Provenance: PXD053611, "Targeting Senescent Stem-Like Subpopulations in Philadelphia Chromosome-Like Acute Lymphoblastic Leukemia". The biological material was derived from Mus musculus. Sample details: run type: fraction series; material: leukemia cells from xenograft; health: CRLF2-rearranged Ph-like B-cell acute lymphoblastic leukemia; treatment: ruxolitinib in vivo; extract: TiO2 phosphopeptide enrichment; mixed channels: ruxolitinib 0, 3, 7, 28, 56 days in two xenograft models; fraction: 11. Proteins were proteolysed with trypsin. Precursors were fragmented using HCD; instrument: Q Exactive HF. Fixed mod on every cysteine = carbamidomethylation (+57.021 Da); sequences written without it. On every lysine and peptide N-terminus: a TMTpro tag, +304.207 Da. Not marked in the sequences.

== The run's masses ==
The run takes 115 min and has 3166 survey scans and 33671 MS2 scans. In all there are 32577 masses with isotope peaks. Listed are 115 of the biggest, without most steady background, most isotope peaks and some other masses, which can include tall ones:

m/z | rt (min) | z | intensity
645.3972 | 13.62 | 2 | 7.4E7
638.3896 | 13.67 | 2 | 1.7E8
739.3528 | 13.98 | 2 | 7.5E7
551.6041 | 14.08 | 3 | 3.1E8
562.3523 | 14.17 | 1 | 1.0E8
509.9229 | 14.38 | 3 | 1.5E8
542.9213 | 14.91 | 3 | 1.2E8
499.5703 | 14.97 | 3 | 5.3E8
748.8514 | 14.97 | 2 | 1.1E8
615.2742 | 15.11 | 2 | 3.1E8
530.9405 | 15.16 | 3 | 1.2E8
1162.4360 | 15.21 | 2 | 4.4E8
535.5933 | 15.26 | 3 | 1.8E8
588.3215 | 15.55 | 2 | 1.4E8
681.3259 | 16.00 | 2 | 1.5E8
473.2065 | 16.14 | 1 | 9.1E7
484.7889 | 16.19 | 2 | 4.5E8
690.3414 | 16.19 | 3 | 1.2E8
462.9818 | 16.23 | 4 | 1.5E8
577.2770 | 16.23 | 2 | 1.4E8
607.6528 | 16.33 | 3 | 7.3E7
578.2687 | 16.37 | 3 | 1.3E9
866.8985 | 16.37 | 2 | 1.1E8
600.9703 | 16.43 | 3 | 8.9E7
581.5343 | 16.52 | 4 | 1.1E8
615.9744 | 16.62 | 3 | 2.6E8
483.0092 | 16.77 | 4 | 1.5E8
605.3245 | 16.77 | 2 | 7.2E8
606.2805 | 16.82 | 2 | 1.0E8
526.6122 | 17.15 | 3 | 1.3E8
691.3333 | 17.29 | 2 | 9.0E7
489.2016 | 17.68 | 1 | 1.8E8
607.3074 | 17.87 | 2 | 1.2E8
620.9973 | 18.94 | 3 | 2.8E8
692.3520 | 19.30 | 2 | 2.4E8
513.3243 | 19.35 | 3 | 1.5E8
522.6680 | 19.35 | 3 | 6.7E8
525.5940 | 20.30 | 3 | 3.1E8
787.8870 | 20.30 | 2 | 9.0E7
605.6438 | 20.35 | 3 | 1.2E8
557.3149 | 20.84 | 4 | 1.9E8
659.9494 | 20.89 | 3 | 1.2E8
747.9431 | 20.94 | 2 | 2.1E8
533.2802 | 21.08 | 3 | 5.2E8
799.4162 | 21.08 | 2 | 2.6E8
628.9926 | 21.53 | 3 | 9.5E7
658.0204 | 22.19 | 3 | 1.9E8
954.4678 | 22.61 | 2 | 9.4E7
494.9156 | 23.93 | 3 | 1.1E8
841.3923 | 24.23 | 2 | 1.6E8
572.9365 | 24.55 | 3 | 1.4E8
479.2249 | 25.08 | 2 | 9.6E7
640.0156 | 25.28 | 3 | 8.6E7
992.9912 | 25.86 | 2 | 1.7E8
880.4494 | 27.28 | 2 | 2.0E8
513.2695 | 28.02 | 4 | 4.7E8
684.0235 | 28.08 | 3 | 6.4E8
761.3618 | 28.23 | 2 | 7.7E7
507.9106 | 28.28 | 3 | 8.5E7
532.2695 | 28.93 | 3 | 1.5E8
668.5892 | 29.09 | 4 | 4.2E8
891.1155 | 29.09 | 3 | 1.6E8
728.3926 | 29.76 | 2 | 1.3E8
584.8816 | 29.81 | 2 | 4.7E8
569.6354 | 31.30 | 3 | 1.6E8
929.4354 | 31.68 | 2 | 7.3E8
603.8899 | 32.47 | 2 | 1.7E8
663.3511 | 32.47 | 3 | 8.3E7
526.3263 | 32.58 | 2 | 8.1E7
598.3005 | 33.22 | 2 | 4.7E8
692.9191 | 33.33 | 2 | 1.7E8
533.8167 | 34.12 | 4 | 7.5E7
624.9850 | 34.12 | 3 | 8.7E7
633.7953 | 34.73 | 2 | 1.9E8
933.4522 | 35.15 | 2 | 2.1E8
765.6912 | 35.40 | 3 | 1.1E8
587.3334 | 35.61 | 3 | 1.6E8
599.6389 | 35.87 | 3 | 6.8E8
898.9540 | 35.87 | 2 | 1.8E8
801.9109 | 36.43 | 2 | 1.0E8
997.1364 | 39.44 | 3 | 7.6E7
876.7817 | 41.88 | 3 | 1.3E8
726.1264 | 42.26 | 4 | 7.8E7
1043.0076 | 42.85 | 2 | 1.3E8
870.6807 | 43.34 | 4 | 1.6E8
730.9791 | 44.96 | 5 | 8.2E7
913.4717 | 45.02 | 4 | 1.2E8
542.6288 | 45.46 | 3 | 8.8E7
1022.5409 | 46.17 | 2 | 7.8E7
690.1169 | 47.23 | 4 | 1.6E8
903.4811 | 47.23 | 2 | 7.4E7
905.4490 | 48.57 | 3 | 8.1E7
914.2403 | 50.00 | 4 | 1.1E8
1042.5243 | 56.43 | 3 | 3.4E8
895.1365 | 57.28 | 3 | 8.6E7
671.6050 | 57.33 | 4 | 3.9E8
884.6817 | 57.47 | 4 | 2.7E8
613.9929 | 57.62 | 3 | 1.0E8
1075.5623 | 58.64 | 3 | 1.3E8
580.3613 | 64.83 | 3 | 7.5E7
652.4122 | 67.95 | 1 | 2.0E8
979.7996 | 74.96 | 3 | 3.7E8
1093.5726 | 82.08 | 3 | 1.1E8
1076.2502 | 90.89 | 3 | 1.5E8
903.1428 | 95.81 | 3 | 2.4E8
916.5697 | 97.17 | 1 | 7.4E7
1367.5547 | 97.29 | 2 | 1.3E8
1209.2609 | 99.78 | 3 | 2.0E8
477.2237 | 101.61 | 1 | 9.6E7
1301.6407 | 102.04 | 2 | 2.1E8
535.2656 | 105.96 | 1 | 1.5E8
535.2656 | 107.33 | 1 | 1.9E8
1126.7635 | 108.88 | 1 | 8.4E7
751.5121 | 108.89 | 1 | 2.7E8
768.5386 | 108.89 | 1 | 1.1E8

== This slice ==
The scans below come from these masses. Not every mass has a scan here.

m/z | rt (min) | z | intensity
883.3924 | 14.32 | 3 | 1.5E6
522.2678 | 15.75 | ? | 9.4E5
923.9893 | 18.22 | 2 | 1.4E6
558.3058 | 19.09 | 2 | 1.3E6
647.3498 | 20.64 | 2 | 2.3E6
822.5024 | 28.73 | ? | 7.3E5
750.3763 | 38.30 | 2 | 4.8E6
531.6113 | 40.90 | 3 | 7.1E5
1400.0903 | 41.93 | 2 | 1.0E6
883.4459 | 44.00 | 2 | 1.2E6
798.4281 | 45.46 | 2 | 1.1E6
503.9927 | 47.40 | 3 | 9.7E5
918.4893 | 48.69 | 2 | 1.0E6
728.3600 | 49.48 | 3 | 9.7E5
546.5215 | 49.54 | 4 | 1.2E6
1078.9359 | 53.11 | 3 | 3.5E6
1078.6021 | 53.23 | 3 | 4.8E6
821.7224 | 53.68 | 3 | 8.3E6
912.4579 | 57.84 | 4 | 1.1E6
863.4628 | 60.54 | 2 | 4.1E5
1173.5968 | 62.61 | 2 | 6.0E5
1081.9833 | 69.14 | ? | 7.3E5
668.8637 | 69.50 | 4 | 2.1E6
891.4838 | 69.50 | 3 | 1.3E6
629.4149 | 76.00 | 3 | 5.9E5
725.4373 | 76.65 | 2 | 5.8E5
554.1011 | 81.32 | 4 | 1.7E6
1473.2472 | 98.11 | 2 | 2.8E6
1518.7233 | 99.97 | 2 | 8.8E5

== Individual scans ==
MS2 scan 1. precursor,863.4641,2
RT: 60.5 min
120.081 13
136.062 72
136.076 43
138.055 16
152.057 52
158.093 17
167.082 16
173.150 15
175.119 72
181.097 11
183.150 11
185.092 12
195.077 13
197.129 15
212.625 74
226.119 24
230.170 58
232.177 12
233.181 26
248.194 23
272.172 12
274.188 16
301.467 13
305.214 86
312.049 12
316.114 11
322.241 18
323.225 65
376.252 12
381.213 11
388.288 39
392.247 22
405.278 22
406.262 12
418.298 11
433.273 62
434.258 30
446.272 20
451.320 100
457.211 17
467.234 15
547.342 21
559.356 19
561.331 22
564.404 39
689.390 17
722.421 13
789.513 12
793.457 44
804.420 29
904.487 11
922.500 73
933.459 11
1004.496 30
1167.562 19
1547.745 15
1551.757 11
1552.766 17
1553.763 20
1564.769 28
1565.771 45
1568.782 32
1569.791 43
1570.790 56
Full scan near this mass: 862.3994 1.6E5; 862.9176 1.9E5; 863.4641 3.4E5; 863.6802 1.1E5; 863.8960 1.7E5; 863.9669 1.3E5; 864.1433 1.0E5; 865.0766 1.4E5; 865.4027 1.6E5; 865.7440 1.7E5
Potential peptides:
- QQQDEAYLASLR	high, 90%
Annotated peaks: 136.076 [immonium Y] | 158.093 [y1-NH3] | 175.119 [y1] | 305.214 [tag ion] | 316.114 [int. DEA] | 405.278 [a1] | 433.273 [b1] | 446.272 [y4] | 559.356 [y5] | 561.331 [b2] | 689.390 [b3] | 722.421 [y6] | 793.457 [y7] | 804.420 [b4] | 904.487 [y8-H2O] | 922.500 [y8] | 933.459 [b5] | 1004.496 [b6] | 1167.562 [b7]

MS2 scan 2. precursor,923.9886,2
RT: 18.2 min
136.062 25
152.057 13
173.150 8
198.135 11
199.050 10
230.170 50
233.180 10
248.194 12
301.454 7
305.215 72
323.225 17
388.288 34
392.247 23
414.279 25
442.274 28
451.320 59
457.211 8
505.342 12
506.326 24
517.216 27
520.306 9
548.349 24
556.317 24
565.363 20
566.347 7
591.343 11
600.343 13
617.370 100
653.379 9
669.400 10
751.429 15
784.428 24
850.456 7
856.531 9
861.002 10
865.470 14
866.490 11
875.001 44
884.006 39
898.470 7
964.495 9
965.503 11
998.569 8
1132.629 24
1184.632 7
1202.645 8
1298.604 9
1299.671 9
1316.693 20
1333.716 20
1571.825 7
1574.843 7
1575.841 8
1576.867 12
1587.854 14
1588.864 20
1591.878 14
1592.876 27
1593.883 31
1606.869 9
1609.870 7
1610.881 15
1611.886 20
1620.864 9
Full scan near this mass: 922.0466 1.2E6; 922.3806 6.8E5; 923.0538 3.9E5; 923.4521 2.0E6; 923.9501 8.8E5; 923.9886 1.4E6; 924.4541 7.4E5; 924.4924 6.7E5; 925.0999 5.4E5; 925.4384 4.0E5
Potential peptides:
- SRS(+79.97)PAVNGENK	very high, 99%
Annotated peaks: 305.215 [tag ion] | 392.247 [b1] | 451.320 [y1] | 548.349 [b2] | 565.363 [y2] | 617.370 [b3-H3PO4] | 751.429 [y4] | 865.470 [y5] | 875.001 [p-H3PO4(2+)] | 964.495 [b6-H2O] | 998.569 [b7-H3PO4] | 1132.629 [y8] | 1184.632 [b9-H3PO4]

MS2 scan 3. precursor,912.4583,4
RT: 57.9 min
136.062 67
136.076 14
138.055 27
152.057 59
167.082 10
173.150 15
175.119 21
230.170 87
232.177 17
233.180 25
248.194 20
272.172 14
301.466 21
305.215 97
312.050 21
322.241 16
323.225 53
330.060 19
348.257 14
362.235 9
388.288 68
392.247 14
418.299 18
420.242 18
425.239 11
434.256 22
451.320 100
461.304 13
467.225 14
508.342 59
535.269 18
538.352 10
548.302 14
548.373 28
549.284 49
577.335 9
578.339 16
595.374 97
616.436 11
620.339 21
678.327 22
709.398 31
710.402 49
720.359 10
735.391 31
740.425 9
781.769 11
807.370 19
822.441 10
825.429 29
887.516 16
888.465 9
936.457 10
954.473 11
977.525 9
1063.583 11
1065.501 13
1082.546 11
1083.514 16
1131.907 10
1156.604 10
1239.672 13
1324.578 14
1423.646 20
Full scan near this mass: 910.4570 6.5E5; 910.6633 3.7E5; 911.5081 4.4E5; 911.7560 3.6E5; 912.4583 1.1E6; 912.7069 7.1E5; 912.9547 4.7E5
Potential peptides:
- EDEEKPKIEDVGS(+79.97)DEEDDSGK	very high, 99%
Annotated peaks: 305.215 [tag ion] | 434.256 [b1] | 451.320 [y1] | 508.342 [y2] | 549.284 [b2] | 595.374 [y3] | 620.339 [b5(2+)] | 678.327 [b3] | 709.398 [b10(3+)] | 710.402 [y4] | 807.370 [b4] | 825.429 [y5] | 887.516 [int. PKIED] | 936.457 [y6-H2O] | 954.473 [y6] | 1065.501 [y7-H2O] | 1083.514 [y7] | 1239.672 [b5] | 1324.578 [y10-H3PO4] | 1423.646 [y11-H3PO4]

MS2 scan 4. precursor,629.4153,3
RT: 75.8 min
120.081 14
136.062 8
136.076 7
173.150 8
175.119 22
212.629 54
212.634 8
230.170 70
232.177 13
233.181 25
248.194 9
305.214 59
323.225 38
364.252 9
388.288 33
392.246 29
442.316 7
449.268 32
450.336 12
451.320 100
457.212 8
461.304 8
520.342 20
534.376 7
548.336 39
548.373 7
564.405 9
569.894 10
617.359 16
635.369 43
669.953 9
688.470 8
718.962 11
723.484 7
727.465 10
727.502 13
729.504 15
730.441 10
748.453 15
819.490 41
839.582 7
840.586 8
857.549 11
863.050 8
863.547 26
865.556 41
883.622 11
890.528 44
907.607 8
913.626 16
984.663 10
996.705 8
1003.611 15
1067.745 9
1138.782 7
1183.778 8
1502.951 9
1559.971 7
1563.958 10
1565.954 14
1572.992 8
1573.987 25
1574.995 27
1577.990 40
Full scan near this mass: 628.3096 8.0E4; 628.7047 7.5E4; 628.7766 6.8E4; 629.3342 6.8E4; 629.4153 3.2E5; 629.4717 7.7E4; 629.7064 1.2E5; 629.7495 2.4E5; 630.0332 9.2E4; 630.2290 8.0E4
Potential peptides:
- SGVSLAALKK	very high, 99%
Annotated peaks: 305.214 [tag ion] | 364.252 [a1] | 392.246 [b1] | 442.316 [y2(2+)] | 449.268 [b2] | 451.320 [y1] | 520.342 [a3] | 534.376 [y4(2+)] | 548.336 [b3] | 569.894 [y5(2+)] | 617.359 [b4-H2O] | 635.369 [b4] | 669.953 [y7(2+)] | 688.470 [int. AALK] | 730.441 [b5-H2O] | 748.453 [b5] | 819.490 [b6] | 883.622 [y2] | 890.528 [b7] | 996.705 [y3] | 1003.611 [b8] | 1067.745 [y4] | 1138.782 [y5]

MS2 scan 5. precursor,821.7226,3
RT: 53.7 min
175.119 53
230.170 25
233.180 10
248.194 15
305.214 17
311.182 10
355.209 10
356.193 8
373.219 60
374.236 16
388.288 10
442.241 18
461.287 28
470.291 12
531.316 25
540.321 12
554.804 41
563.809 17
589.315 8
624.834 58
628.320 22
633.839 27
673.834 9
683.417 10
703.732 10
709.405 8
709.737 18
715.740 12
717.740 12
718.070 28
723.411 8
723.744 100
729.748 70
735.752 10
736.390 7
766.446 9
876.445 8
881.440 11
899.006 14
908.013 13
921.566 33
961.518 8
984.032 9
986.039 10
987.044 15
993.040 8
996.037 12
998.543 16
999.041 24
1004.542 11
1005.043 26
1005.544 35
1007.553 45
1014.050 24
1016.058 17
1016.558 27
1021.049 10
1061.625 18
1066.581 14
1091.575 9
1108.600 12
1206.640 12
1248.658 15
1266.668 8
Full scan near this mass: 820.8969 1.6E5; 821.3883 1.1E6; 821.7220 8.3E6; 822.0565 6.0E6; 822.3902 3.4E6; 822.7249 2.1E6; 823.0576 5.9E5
Potential peptides: no peptide assigned

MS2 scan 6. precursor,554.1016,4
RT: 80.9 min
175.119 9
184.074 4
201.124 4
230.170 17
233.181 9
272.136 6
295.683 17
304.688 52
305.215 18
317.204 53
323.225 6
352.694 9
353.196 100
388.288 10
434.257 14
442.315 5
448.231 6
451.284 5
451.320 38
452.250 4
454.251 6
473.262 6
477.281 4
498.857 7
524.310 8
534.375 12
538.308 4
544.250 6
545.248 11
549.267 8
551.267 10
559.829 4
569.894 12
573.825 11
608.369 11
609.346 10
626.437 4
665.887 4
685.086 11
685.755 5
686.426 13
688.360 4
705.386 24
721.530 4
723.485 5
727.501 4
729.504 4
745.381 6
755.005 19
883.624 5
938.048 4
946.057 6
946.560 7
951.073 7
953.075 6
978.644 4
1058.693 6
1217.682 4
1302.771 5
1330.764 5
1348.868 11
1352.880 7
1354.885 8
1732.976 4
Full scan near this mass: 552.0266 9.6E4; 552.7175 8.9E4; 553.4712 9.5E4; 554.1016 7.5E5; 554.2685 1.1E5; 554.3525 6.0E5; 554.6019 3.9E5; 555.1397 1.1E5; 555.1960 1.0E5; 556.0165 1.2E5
Potential peptides:
- LS(+79.97)KEALKK	low, 40%
- EKIS(+79.97)ALKK	very low, 20%
The evidence is split between these peptides.
Annotated peaks, taking the likeliest candidate: 305.215 [tag ion] | 442.315 [y2(2+)] | 451.320 [y1] | 498.857 [y3(2+)] | 534.375 [y4(2+)] | 573.825 [b4(2+)] | 609.346 [b5(2+)] | 665.887 [b6(2+)] | 883.624 [y2] | 1217.682 [b5] | 1302.771 [a6] | 1330.764 [b6]

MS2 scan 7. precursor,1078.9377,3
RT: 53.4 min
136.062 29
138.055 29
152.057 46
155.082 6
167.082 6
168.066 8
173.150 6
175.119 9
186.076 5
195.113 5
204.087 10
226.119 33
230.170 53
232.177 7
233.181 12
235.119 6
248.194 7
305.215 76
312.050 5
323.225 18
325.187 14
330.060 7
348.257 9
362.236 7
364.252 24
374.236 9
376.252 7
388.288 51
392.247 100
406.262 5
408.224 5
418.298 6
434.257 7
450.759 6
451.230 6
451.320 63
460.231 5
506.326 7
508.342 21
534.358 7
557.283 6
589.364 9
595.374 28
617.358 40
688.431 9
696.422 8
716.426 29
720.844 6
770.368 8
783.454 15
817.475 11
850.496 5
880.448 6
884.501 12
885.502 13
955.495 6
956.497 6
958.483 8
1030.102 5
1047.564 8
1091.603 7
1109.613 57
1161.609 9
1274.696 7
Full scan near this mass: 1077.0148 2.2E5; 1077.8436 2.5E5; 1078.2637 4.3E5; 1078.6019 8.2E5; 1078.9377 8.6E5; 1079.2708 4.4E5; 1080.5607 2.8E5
Potential peptides:
- SPQVTTENITTNTKPQTSTSGK with an M+2 precursor	very high, 98%
Annotated peaks: 226.119 [int. PQ] | 305.215 [tag ion] | 325.187 [int. PQV] | 364.252 [a1] | 392.247 [b1] | 451.320 [y1] | 508.342 [y2] | 534.358 [int. TK] | 589.364 [a3] | 595.374 [y3] | 617.358 [b3] | 688.431 [a4] | 696.422 [y4] | 716.426 [b4] | 783.454 [y5] | 817.475 [b5] | 884.501 [y6] | 885.502 [y6+i] | 1047.564 [b7] | 1091.603 [y8-H2O] | 1109.613 [y8] | 1161.609 [b8] | 1274.696 [b9]

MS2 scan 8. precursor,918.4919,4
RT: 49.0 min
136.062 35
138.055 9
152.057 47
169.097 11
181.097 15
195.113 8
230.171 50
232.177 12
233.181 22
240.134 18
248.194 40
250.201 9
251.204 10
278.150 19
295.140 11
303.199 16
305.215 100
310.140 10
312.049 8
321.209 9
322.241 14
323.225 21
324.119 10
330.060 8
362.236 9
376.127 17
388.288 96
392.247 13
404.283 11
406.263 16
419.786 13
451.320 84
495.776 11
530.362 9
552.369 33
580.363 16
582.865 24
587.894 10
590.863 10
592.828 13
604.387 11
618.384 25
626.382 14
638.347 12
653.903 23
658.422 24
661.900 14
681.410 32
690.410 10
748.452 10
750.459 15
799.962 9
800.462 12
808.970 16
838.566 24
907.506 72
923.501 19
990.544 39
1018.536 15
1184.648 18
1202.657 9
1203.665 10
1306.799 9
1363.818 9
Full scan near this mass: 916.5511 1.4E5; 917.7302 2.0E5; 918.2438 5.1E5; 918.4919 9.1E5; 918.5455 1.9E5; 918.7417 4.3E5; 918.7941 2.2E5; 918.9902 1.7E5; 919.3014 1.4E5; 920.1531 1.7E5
Potential peptides:
- VGDRKNYASASLSEFLSEEVEAEVK with an M+1 precursor	low, 40%
- VGDRKN(+0.98)YASASLSEFLSEEVEAEVK	very low, 5%
Deamidation and a 13C precursor both add about 1 Da.
Annotated peaks, taking the likeliest candidate: 305.215 [tag ion] | 404.283 [b1] | 451.320 [y1] | 582.865 [b5(2+)] | 750.459 [y4] | 800.462 [b9(2+)]

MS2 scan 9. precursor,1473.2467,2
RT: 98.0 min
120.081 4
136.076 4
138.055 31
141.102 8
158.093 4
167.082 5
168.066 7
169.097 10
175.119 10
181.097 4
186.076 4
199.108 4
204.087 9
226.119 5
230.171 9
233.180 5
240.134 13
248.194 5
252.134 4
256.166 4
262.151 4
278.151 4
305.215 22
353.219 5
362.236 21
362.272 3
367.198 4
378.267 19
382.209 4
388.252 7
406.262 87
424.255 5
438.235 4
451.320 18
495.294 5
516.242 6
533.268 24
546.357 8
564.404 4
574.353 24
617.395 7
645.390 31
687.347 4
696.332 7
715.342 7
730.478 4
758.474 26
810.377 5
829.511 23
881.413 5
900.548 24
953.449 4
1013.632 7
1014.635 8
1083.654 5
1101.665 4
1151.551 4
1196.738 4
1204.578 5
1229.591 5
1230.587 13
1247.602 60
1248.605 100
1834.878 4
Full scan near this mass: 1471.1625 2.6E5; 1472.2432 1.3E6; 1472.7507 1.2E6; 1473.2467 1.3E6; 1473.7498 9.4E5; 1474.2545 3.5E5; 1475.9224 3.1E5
Potential peptides:
- TPAALAALSLTGSGT(+79.97)PPTAANYPSSSR with an M+2 precursor	low, 50%
- TPAALAALS(+79.97)LTGSGTPPTAANYPSSSR with an M+2 precursor	very low, 20%
- TPAALAALSLTGS(+79.97)GTPPTAANYPSSSR with an M+2 precursor	very low, 15%
- TPAALAALSLT(+79.97)GSGTPPTAANYPSSSR with an M+2 precursor	very low, 10%
Too few site-determining ions to place the modification firmly.
Annotated peaks, taking the likeliest candidate: 136.076 [immonium Y] | 141.102 [int. PA-CO] | 158.093 [y1-NH3] | 169.097 [int. PA] | 175.119 [y1] | 181.097 [int. PT-H2O] | 199.108 [int. PT] | 240.134 [int. PAA] | 256.166 [int. AAL] | 262.151 [y2] | 305.215 [tag ion] | 353.219 [int. PAAL] | 367.198 [int. PPTA] | 378.267 [a1] | 406.262 [b1] | 424.255 [int. PAALA] | 438.235 [int. PPTAA] | 495.294 [int. PAALAA] | 516.242 [y5-NH3] | 533.268 [y5] | 546.357 [a3] | 574.353 [b3] | 617.395 [a4] | 645.390 [b4] | 696.332 [y6] | 730.478 [a5] | 758.474 [b5] | 810.377 [y7] | 829.511 [b6] | 881.413 [y8] | 900.548 [b7] | 1013.632 [b8] | 1014.635 [b8+i] | 1229.591 [y12-H2O] | 1230.587 [y12-NH3] | 1247.602 [y12] | 1248.605 [y12+i]

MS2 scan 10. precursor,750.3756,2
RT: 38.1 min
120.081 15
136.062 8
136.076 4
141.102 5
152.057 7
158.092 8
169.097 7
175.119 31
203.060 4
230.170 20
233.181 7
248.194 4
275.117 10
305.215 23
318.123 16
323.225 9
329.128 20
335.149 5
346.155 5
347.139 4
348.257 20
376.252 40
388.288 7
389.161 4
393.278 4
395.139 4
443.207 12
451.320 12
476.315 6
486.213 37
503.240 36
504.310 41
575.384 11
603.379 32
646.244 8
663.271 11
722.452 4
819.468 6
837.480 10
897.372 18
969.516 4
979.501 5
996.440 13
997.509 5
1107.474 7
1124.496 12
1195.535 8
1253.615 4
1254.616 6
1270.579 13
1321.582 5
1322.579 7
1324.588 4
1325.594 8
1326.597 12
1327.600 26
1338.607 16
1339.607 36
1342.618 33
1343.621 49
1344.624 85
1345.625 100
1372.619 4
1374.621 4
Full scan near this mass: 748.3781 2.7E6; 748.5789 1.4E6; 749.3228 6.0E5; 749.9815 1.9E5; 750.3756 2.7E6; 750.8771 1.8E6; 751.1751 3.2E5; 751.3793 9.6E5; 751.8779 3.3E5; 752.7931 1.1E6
Potential peptides:
- AQVFSCPACR	very high, 99%
Annotated peaks: 120.081 [immonium F] | 158.092 [y1-NH3] | 175.119 [y1] | 305.215 [tag ion] | 318.123 [y2-NH3] | 329.128 [int. CPA] | 335.149 [y2] | 348.257 [a1] | 376.252 [b1] | 389.161 [y3-NH3] | 395.139 [int. FSC] | 476.315 [a2] | 486.213 [y4-NH3] | 503.240 [y4] | 504.310 [b2] | 575.384 [a3] | 603.379 [b3] | 646.244 [y5-NH3] | 663.271 [y5] | 819.468 [b5-H2O] | 837.480 [b5] | 897.372 [y7] | 969.516 [a6] | 979.501 [b6-H2O] | 996.440 [y8] | 997.509 [b6] | 1107.474 [y9-NH3] | 1124.496 [y9]

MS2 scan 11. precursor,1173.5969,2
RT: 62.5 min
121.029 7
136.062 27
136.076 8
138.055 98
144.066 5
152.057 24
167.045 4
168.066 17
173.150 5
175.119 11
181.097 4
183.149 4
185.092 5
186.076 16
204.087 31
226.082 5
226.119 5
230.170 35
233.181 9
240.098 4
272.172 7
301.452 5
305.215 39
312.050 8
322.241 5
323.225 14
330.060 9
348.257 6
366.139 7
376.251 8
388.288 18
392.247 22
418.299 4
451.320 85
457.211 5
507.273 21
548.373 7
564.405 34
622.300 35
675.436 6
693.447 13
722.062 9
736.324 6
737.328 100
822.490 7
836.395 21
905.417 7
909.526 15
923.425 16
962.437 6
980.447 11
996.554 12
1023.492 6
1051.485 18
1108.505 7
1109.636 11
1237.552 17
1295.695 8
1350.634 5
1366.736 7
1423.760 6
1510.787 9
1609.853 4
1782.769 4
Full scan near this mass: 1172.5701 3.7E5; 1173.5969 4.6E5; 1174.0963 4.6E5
Potential peptides:
- SDDDVSGAGELSSEELK	very high, 99%
Annotated peaks: 305.215 [tag ion] | 392.247 [b1] | 451.320 [y1] | 507.273 [b2] | 564.405 [y2] | 622.300 [b3] | 675.436 [y3-H2O] | 693.447 [y3] | 737.328 [b4] | 822.490 [y4] | 836.395 [b5] | 905.417 [b6-H2O] | 909.526 [y5] | 923.425 [b6] | 962.437 [b7-H2O] | 980.447 [b7] | 996.554 [y6] | 1023.492 [a8] | 1051.485 [b8] | 1108.505 [b9] | 1109.636 [y7] | 1237.552 [b10] | 1295.695 [y9] | 1350.634 [b11] | 1366.736 [y10] | 1423.760 [y11] | 1510.787 [y12] | 1609.853 [y13] | 1782.769 [b15]

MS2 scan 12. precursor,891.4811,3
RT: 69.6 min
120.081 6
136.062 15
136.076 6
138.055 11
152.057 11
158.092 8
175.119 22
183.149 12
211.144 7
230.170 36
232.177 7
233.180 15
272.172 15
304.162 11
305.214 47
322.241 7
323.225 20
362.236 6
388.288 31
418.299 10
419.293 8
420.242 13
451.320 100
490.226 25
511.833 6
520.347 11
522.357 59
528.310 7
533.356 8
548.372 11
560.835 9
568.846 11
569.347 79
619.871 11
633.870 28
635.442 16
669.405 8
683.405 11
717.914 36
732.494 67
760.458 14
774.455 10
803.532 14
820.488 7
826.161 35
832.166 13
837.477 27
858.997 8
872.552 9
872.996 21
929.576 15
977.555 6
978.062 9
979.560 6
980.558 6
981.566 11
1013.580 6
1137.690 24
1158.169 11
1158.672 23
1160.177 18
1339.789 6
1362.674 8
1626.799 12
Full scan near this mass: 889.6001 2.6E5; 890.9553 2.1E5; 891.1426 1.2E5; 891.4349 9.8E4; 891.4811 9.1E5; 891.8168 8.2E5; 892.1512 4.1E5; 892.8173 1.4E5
Potential peptides:
- RKEDELS(+79.97)IGS(+79.97)APLGK	high, 90%
Annotated peaks: 305.214 [tag ion] | 451.320 [y1] | 511.833 [b3(2+)] | 560.835 [b4-NH3(2+)] | 569.347 [b4(2+)] | 633.870 [b5(2+)] | 1137.690 [b4]

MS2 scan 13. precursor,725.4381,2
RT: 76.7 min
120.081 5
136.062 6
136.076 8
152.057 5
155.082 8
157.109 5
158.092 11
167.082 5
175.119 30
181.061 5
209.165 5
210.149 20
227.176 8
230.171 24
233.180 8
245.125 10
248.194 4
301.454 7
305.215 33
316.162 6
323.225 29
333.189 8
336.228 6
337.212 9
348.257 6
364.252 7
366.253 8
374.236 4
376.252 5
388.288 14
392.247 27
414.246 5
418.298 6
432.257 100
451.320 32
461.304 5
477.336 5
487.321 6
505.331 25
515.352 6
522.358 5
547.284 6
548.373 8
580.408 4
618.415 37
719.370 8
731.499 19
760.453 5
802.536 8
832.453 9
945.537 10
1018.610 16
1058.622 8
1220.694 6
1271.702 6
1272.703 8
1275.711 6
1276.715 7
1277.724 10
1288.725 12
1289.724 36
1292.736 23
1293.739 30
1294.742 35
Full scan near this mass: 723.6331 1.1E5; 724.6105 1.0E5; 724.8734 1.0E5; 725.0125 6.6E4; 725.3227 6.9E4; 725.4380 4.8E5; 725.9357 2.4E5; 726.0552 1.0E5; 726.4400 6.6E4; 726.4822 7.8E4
Potential peptides:
- SILLATDVASR	very high, 99%
Annotated peaks: 157.109 [y1-H2O] | 158.092 [y1-NH3] | 175.119 [y1] | 227.176 [int. IL] | 245.125 [y2-NH3] | 305.215 [tag ion] | 316.162 [y3-NH3] | 333.189 [y3] | 364.252 [a1] | 392.247 [b1] | 414.246 [y4-H2O] | 432.257 [y4] | 477.336 [a2] | 487.321 [b2-H2O] | 505.331 [b2] | 547.284 [y5] | 618.415 [b3] | 719.370 [y7] | 731.499 [b4] | 802.536 [b5] | 832.453 [y8] | 945.537 [y9] | 1018.610 [b7] | 1058.622 [y10]

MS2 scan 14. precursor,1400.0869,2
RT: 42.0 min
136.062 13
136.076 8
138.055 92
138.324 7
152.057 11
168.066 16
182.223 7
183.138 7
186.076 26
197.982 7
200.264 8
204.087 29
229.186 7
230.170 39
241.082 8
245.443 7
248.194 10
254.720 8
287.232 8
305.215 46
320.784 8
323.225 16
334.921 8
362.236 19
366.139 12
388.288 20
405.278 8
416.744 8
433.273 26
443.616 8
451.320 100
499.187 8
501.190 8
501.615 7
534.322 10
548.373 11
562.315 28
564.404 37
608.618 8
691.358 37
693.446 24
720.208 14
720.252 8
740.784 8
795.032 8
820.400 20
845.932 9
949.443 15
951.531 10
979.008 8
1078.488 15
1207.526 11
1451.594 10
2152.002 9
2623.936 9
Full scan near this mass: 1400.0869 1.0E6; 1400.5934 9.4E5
Potential peptides:
- GAEEEEEEEDDDS(+79.97)EEEIK	very high, 99%
Annotated peaks: 305.215 [tag ion] | 362.236 [b1] | 405.278 [a2] | 433.273 [b2] | 451.320 [y1] | 534.322 [a3] | 562.315 [b3] | 564.404 [y2] | 691.358 [b4] | 693.446 [y3] | 820.400 [b5] | 949.443 [b6] | 951.531 [y5] | 1078.488 [b7] | 1207.526 [b8] | 1451.594 [b10]

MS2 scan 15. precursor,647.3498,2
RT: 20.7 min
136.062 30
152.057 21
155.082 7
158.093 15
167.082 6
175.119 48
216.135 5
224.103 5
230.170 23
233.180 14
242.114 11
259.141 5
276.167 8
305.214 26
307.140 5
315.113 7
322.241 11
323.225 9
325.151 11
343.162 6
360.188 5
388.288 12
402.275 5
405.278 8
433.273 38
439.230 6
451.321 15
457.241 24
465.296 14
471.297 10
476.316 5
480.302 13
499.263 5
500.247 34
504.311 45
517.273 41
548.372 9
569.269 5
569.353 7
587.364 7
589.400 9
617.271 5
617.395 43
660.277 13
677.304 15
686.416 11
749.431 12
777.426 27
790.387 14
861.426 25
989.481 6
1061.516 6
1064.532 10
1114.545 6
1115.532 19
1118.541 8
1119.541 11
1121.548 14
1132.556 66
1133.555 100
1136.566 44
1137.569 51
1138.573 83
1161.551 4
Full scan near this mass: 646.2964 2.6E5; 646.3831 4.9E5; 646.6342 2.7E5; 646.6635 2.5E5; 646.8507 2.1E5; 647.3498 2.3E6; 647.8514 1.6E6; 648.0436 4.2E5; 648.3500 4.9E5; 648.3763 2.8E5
Potential peptides:
- QALCPGSTR	very high, 99%
Annotated peaks: 158.093 [y1-NH3] | 175.119 [y1] | 224.103 [int. PGS-H2O] | 242.114 [int. PGS] | 259.141 [y5(2+)] | 276.167 [y2] | 305.214 [tag ion] | 315.113 [int. CPG] | 343.162 [int. PGST] | 405.278 [a1] | 433.273 [b1] | 476.316 [a2] | 499.263 [y5-H2O] | 500.247 [y5-NH3] | 504.311 [b2] | 517.273 [y5] | 589.400 [a3] | 617.395 [b3] | 660.277 [y6-NH3] | 677.304 [y6] | 749.431 [a4] | 777.426 [b4] | 790.387 [y7] | 861.426 [y8]

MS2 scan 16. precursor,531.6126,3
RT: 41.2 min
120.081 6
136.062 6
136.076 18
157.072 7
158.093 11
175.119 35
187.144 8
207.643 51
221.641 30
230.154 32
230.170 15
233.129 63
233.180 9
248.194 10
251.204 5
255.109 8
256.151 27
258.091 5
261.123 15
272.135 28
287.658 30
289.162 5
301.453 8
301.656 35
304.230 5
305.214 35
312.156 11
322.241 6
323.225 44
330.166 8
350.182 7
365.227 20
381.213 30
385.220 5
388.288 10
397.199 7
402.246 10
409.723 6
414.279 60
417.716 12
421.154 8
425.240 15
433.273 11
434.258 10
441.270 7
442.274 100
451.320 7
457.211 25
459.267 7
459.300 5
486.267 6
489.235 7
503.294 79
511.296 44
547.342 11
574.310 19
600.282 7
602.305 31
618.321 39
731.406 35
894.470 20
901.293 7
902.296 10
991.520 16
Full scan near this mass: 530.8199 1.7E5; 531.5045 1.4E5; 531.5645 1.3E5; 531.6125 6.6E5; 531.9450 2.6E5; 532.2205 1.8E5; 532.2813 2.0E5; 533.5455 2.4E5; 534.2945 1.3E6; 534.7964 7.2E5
Potential peptides:
- HCPYLDTINR	very high, 99%
Annotated peaks: 136.076 [immonium Y] | 158.093 [y1-NH3] | 175.119 [y1] | 221.641 [b1(2+)] | 233.129 [int. PY-CO] | 258.091 [int. CP] | 261.123 [int. PY] | 272.135 [y2-NH3] | 289.162 [y2] | 301.656 [b2(2+)] | 305.214 [tag ion] | 312.156 [int. LDT-H2O] | 330.166 [int. LDT] | 350.182 [b3(2+)] | 385.220 [y3-NH3] | 402.246 [y3] | 414.279 [a1] | 421.154 [int. CPY] | 442.274 [b1] | 486.267 [y4-NH3] | 489.235 [int. PYLD] | 503.294 [y4] | 574.310 [a2] | 602.305 [b2] | 618.321 [y5] | 731.406 [y6] | 894.470 [y7] | 991.520 [y8]

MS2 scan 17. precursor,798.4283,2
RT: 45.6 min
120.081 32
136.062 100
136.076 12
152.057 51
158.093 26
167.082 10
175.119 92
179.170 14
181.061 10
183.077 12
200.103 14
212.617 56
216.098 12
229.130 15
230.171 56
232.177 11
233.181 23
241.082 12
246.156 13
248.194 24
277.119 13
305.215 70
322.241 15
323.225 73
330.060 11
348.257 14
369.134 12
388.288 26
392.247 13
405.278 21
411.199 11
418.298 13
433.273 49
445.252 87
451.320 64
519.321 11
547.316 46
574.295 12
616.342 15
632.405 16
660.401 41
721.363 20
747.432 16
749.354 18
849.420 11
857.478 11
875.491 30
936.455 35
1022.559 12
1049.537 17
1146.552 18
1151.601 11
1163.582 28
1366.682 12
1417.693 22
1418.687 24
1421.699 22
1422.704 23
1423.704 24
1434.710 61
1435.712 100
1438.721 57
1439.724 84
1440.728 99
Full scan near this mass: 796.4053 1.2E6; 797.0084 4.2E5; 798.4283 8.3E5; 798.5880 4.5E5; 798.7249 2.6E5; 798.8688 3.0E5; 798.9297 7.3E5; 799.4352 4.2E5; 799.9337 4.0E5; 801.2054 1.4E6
Potential peptides:
- QNLSQFEAQAR	very high, 99%
Annotated peaks: 120.081 [immonium F] | 158.093 [y1-NH3] | 175.119 [y1] | 229.130 [y2-NH3] | 246.156 [y2] | 305.215 [tag ion] | 405.278 [a1] | 433.273 [b1] | 445.252 [y4] | 519.321 [a2] | 547.316 [b2] | 574.295 [y5] | 632.405 [a3] | 660.401 [b3] | 721.363 [y6] | 747.432 [b4] | 849.420 [y7] | 857.478 [b5-H2O] | 875.491 [b5] | 936.455 [y8] | 1022.559 [b6] | 1049.537 [y9] | 1146.552 [y10-NH3] | 1151.601 [b7] | 1163.582 [y10]

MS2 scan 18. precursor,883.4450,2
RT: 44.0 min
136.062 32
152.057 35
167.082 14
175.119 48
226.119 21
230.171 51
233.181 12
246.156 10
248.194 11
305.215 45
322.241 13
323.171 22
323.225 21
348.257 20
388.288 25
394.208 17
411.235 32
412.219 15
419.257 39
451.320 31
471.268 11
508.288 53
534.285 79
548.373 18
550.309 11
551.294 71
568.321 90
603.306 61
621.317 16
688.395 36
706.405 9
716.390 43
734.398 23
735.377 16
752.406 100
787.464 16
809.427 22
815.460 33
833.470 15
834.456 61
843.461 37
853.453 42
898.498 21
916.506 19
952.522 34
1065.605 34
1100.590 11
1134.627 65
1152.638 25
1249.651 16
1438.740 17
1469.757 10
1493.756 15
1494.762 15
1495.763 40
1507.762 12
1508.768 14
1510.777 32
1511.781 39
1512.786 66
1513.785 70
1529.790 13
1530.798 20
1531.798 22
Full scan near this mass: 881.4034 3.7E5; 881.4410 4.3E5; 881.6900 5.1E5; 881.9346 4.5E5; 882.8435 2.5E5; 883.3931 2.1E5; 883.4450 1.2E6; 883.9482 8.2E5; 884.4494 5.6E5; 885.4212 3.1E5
Potential peptides:
- NDS(+79.97)IVTPSPPQAR	very high, 98%
Annotated peaks: 175.119 [y1] | 226.119 [int. PQ] | 246.156 [y2] | 305.215 [tag ion] | 323.171 [int. PPQ] | 394.208 [int. PPQA] | 419.257 [b1] | 471.268 [y4] | 534.285 [b2] | 551.294 [y5-NH3] | 568.321 [y5] | 603.306 [b3-H3PO4] | 716.390 [b4-H3PO4] | 734.398 [y7-H2O] | 735.377 [y7-NH3] | 752.406 [y7] | 815.460 [b5-H3PO4] | 834.456 [p-H3PO4(2+)] | 853.453 [y8] | 916.506 [b6-H3PO4] | 952.522 [y9] | 1065.605 [y10] | 1100.590 [b8-H3PO4] | 1134.627 [y11-H3PO4] | 1249.651 [y12-H3PO4]

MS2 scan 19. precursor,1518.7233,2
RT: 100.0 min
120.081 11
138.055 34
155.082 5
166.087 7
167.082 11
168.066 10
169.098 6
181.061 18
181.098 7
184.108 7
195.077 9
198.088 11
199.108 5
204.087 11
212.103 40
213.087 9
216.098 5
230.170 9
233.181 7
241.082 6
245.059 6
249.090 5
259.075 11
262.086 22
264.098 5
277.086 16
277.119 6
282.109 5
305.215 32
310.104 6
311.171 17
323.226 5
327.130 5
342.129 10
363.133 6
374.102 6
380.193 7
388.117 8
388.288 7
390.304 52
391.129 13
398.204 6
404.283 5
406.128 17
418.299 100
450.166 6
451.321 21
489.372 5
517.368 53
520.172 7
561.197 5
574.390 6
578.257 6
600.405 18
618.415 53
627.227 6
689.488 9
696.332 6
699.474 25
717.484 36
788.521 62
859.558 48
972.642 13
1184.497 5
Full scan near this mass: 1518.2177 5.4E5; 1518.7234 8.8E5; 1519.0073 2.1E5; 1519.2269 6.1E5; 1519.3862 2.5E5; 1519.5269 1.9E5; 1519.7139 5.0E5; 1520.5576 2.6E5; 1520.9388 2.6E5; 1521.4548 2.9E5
Potential peptides:
- IVTVAAISQDSNPAT(+79.97)PNVSTNM(+15.99)EEF with an M+1 precursor	low, 60%
- IVTVAAISQDS(+79.97)NPATPNVSTNM(+15.99)EEF with an M+1 precursor	very low, 5%
- IVTVAAISQDSNPATPNVS(+79.97)TNM(+15.99)EEF with an M+1 precursor	very low, 5%
Too few site-determining ions to place the modification firmly.
Annotated peaks, taking the likeliest candidate: 120.081 [immonium F] | 166.087 [y1] | 169.098 [int. PA] | 184.108 [int. NP-CO] | 198.088 [int. SQ-H2O] | 212.103 [int. NP] | 216.098 [int. SQ] | 249.090 [int. M(+15.99)E-CO] | 259.075 [int. M(+15.99)E-H2O] | 262.086 [int. NM(+15.99)] | 277.086 [int. M(+15.99)E] | 277.119 [y2-H2O] | 305.215 [tag ion] | 311.171 [int. PNV] | 363.133 [int. TNM(+15.99)] | 388.117 [int. M(+15.99)EE-H2O] | 390.304 [a1] | 391.129 [int. NM(+15.99)E] | 398.204 [int. PNVS] | 406.128 [int. M(+15.99)EE] | 418.299 [b1] | 450.166 [int. STNM(+15.99)] | 489.372 [a2] | 517.368 [b2] | 520.172 [int. NM(+15.99)EE] | 600.405 [b3-H2O] | 618.415 [b3] | 689.488 [a4] | 699.474 [b4-H2O] | 717.484 [b4] | 788.521 [b5] | 859.558 [b6] | 972.642 [b7]

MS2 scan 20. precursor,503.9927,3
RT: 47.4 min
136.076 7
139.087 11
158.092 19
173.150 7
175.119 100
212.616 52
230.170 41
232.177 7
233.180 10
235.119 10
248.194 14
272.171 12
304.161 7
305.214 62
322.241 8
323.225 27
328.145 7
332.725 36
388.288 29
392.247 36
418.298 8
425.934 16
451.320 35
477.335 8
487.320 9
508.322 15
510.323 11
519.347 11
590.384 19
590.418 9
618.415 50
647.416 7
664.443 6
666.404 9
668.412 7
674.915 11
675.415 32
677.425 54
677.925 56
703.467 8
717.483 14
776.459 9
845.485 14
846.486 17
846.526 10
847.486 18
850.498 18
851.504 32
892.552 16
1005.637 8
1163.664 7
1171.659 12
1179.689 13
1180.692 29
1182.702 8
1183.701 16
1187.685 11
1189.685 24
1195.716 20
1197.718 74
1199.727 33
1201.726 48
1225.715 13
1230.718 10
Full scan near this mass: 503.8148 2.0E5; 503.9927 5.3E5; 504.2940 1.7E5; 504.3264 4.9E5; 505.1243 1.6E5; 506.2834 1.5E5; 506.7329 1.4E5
Potential peptides:
- SLIVEGKR	very high, 99%
Annotated peaks: 158.092 [y1-NH3] | 175.119 [y1] | 305.214 [tag ion] | 332.725 [y3(2+)] | 392.247 [b1] | 477.335 [a2] | 487.320 [b2-H2O] | 590.418 [a3] | 618.415 [b3] | 647.416 [y3-NH3] | 664.443 [y3] | 717.483 [b4] | 776.459 [y4-NH3] | 846.526 [b5] | 892.552 [y5] | 1005.637 [y6]

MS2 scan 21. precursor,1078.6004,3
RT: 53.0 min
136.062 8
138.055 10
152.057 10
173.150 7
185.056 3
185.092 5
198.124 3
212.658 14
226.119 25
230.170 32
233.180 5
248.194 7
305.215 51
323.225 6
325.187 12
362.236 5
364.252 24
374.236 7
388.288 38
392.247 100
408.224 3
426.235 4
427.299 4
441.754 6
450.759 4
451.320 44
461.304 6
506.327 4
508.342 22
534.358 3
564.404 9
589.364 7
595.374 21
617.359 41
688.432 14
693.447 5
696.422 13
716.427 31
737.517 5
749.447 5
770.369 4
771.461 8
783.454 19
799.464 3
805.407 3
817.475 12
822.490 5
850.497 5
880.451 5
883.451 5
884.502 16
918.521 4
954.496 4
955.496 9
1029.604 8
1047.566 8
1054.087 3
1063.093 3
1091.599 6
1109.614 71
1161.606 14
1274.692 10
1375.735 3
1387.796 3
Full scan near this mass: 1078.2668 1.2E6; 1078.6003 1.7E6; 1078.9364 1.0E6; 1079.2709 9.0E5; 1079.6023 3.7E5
Potential peptides:
- SPQVTTENITTNTKPQTSTSGK with an M+1 precursor	moderate, 80%
- SPQVTTENITTN(+0.98)TKPQTSTSGK	very low, 15%
Deamidation and a 13C precursor both add about 1 Da.
Annotated peaks, taking the likeliest candidate: 198.124 [int. PQ-CO] | 226.119 [int. PQ] | 305.215 [tag ion] | 325.187 [int. PQV] | 364.252 [a1] | 392.247 [b1] | 426.235 [int. PQVT] | 451.320 [y1] | 461.304 [a2] | 508.342 [y2] | 534.358 [int. TK] | 589.364 [a3] | 595.374 [y3] | 617.359 [b3] | 688.432 [a4] | 696.422 [y4] | 716.427 [b4] | 749.447 [int. TNTK] | 771.461 [y9(2+)] | 783.454 [y5] | 799.464 [b5-H2O] | 817.475 [b5] | 884.502 [y6] | 918.521 [b6] | 1047.566 [b7] | 1054.087 [b14-NH3(2+)] | 1091.599 [y8-H2O] | 1109.614 [y8] | 1161.606 [b8] | 1274.692 [b9] | 1375.735 [b10]

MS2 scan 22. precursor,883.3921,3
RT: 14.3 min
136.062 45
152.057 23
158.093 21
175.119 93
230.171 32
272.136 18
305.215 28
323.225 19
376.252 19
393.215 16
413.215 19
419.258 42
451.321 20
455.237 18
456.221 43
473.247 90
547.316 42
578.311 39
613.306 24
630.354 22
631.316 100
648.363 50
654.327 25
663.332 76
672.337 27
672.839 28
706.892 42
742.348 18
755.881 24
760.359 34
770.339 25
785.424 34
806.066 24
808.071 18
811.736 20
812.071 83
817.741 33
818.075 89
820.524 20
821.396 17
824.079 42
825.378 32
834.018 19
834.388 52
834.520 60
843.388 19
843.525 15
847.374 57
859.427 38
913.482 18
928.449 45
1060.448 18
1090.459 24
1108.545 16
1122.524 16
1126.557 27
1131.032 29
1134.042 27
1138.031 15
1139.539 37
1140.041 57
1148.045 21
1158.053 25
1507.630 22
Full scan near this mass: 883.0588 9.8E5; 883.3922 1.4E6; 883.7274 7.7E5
Potential peptides:
- NQTHQGSS(+79.97)PGSRS(+79.97)VEGTPSNR with an M+1 precursor	moderate, 75%
- NQTHQGS(+79.97)SPGSRS(+79.97)VEGTPSNR with an M+1 precursor	very low, 10%
- NQTHQGSS(+79.97)PGS(+79.97)RSVEGTPSNR with an M+1 precursor	very low, 5%
Too few site-determining ions to place the modification firmly.
Annotated peaks, taking the likeliest candidate: 158.093 [y1-NH3] | 175.119 [y1] | 272.136 [y2-NH3] | 305.215 [tag ion] | 393.215 [b4(2+)] | 419.258 [b1] | 455.237 [y4-H2O] | 456.221 [y4-NH3] | 473.247 [y4] | 547.316 [b2] | 613.306 [y6-H2O] | 630.354 [b3-H2O] | 631.316 [y6] | 648.363 [b3] | 663.332 [y13-H3PO4(2+)] | 742.348 [y7-H2O] | 760.359 [y7] | 785.424 [b4] | 859.427 [y8] | 913.482 [b5] | 928.449 [y9-H3PO4] | 1126.557 [b8-H3PO4]

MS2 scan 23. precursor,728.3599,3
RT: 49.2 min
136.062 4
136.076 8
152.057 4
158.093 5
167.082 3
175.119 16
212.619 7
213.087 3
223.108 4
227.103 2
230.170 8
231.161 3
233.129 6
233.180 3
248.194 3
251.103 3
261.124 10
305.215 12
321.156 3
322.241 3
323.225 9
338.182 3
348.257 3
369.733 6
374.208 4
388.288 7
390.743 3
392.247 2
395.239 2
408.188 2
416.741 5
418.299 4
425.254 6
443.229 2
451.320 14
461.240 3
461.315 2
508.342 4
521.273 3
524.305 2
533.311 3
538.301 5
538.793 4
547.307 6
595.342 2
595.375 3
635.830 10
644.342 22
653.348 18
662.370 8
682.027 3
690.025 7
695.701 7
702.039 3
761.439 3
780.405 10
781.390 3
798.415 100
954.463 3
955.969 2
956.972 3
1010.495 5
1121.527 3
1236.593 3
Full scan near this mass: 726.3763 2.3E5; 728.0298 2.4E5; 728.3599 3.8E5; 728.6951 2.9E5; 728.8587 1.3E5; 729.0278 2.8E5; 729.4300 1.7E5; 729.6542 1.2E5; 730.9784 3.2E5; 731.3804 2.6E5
Potential peptides:
- RYRS(+79.97)PEPDPYLSYR	very high, 99%
Annotated peaks: 136.076 [immonium Y] | 158.093 [y1-NH3] | 175.119 [y1] | 213.087 [int. PD] | 223.108 [int. SY-CO] | 227.103 [int. PE] | 231.161 [b1(2+)] | 233.129 [int. PY-CO] | 251.103 [int. SY] | 261.124 [int. PY] | 305.215 [tag ion] | 321.156 [y2-NH3] | 338.182 [y2] | 374.208 [int. PYL] | 390.743 [b3(2+)] | 408.188 [y3-NH3] | 425.254 [b4-H3PO4(2+)] | 461.240 [int. PYLS] | 461.315 [b1] | 521.273 [y4-NH3] | 538.301 [y4] | 644.342 [b8-H3PO4(2+)] | 695.701 [p-H3PO4(3+)] | 780.405 [y6-H2O] | 781.390 [y6-NH3] | 798.415 [y6] | 1010.495 [y8] | 1121.527 [y9-H2O] | 1236.593 [y10]

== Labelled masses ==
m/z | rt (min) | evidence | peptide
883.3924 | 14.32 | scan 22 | NQTHQGSS(+79.97)PGSRS(+79.97)VEGTPSNR with an M+1 precursor (site uncertain)
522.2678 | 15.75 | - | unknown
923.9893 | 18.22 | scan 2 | SRS(+79.97)PAVNGENK
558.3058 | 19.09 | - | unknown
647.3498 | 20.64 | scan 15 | QALCPGSTR
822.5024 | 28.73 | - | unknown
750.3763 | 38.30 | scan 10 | AQVFSCPACR
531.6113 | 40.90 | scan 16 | HCPYLDTINR
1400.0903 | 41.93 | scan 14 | GAEEEEEEEDDDS(+79.97)EEEIK
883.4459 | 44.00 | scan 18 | NDS(+79.97)IVTPSPPQAR
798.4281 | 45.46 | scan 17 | QNLSQFEAQAR
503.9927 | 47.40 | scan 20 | SLIVEGKR
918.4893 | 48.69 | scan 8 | VGDRKNYASASLSEFLSEEVEAEVK with an M+1 precursor (only a guess)
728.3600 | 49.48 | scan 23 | RYRS(+79.97)PEPDPYLSYR
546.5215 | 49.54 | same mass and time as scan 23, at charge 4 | RYRS(+79.97)PEPDPYLSYR
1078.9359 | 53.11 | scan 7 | SPQVTTENITTNTKPQTSTSGK with an M+2 precursor
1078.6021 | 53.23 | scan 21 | SPQVTTENITTNTKPQTSTSGK with an M+1 precursor (uncertain)
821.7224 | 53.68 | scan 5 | unknown
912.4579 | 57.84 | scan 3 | EDEEKPKIEDVGS(+79.97)DEEDDSGK
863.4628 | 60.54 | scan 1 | QQQDEAYLASLR
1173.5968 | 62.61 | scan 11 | SDDDVSGAGELSSEELK
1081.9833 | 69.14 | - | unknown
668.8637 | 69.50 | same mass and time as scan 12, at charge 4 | RKEDELS(+79.97)IGS(+79.97)APLGK
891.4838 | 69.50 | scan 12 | RKEDELS(+79.97)IGS(+79.97)APLGK
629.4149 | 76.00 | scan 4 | SGVSLAALKK
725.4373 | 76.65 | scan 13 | SILLATDVASR
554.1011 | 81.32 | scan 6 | LS(+79.97)KEALKK (only a guess)
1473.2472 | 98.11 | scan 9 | TPAALAALSLTGSGT(+79.97)PPTAANYPSSSR with an M+2 precursor (site uncertain)
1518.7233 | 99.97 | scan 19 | IVTVAAISQDSNPAT(+79.97)PNVSTNM(+15.99)EEF with an M+1 precursor (uncertain)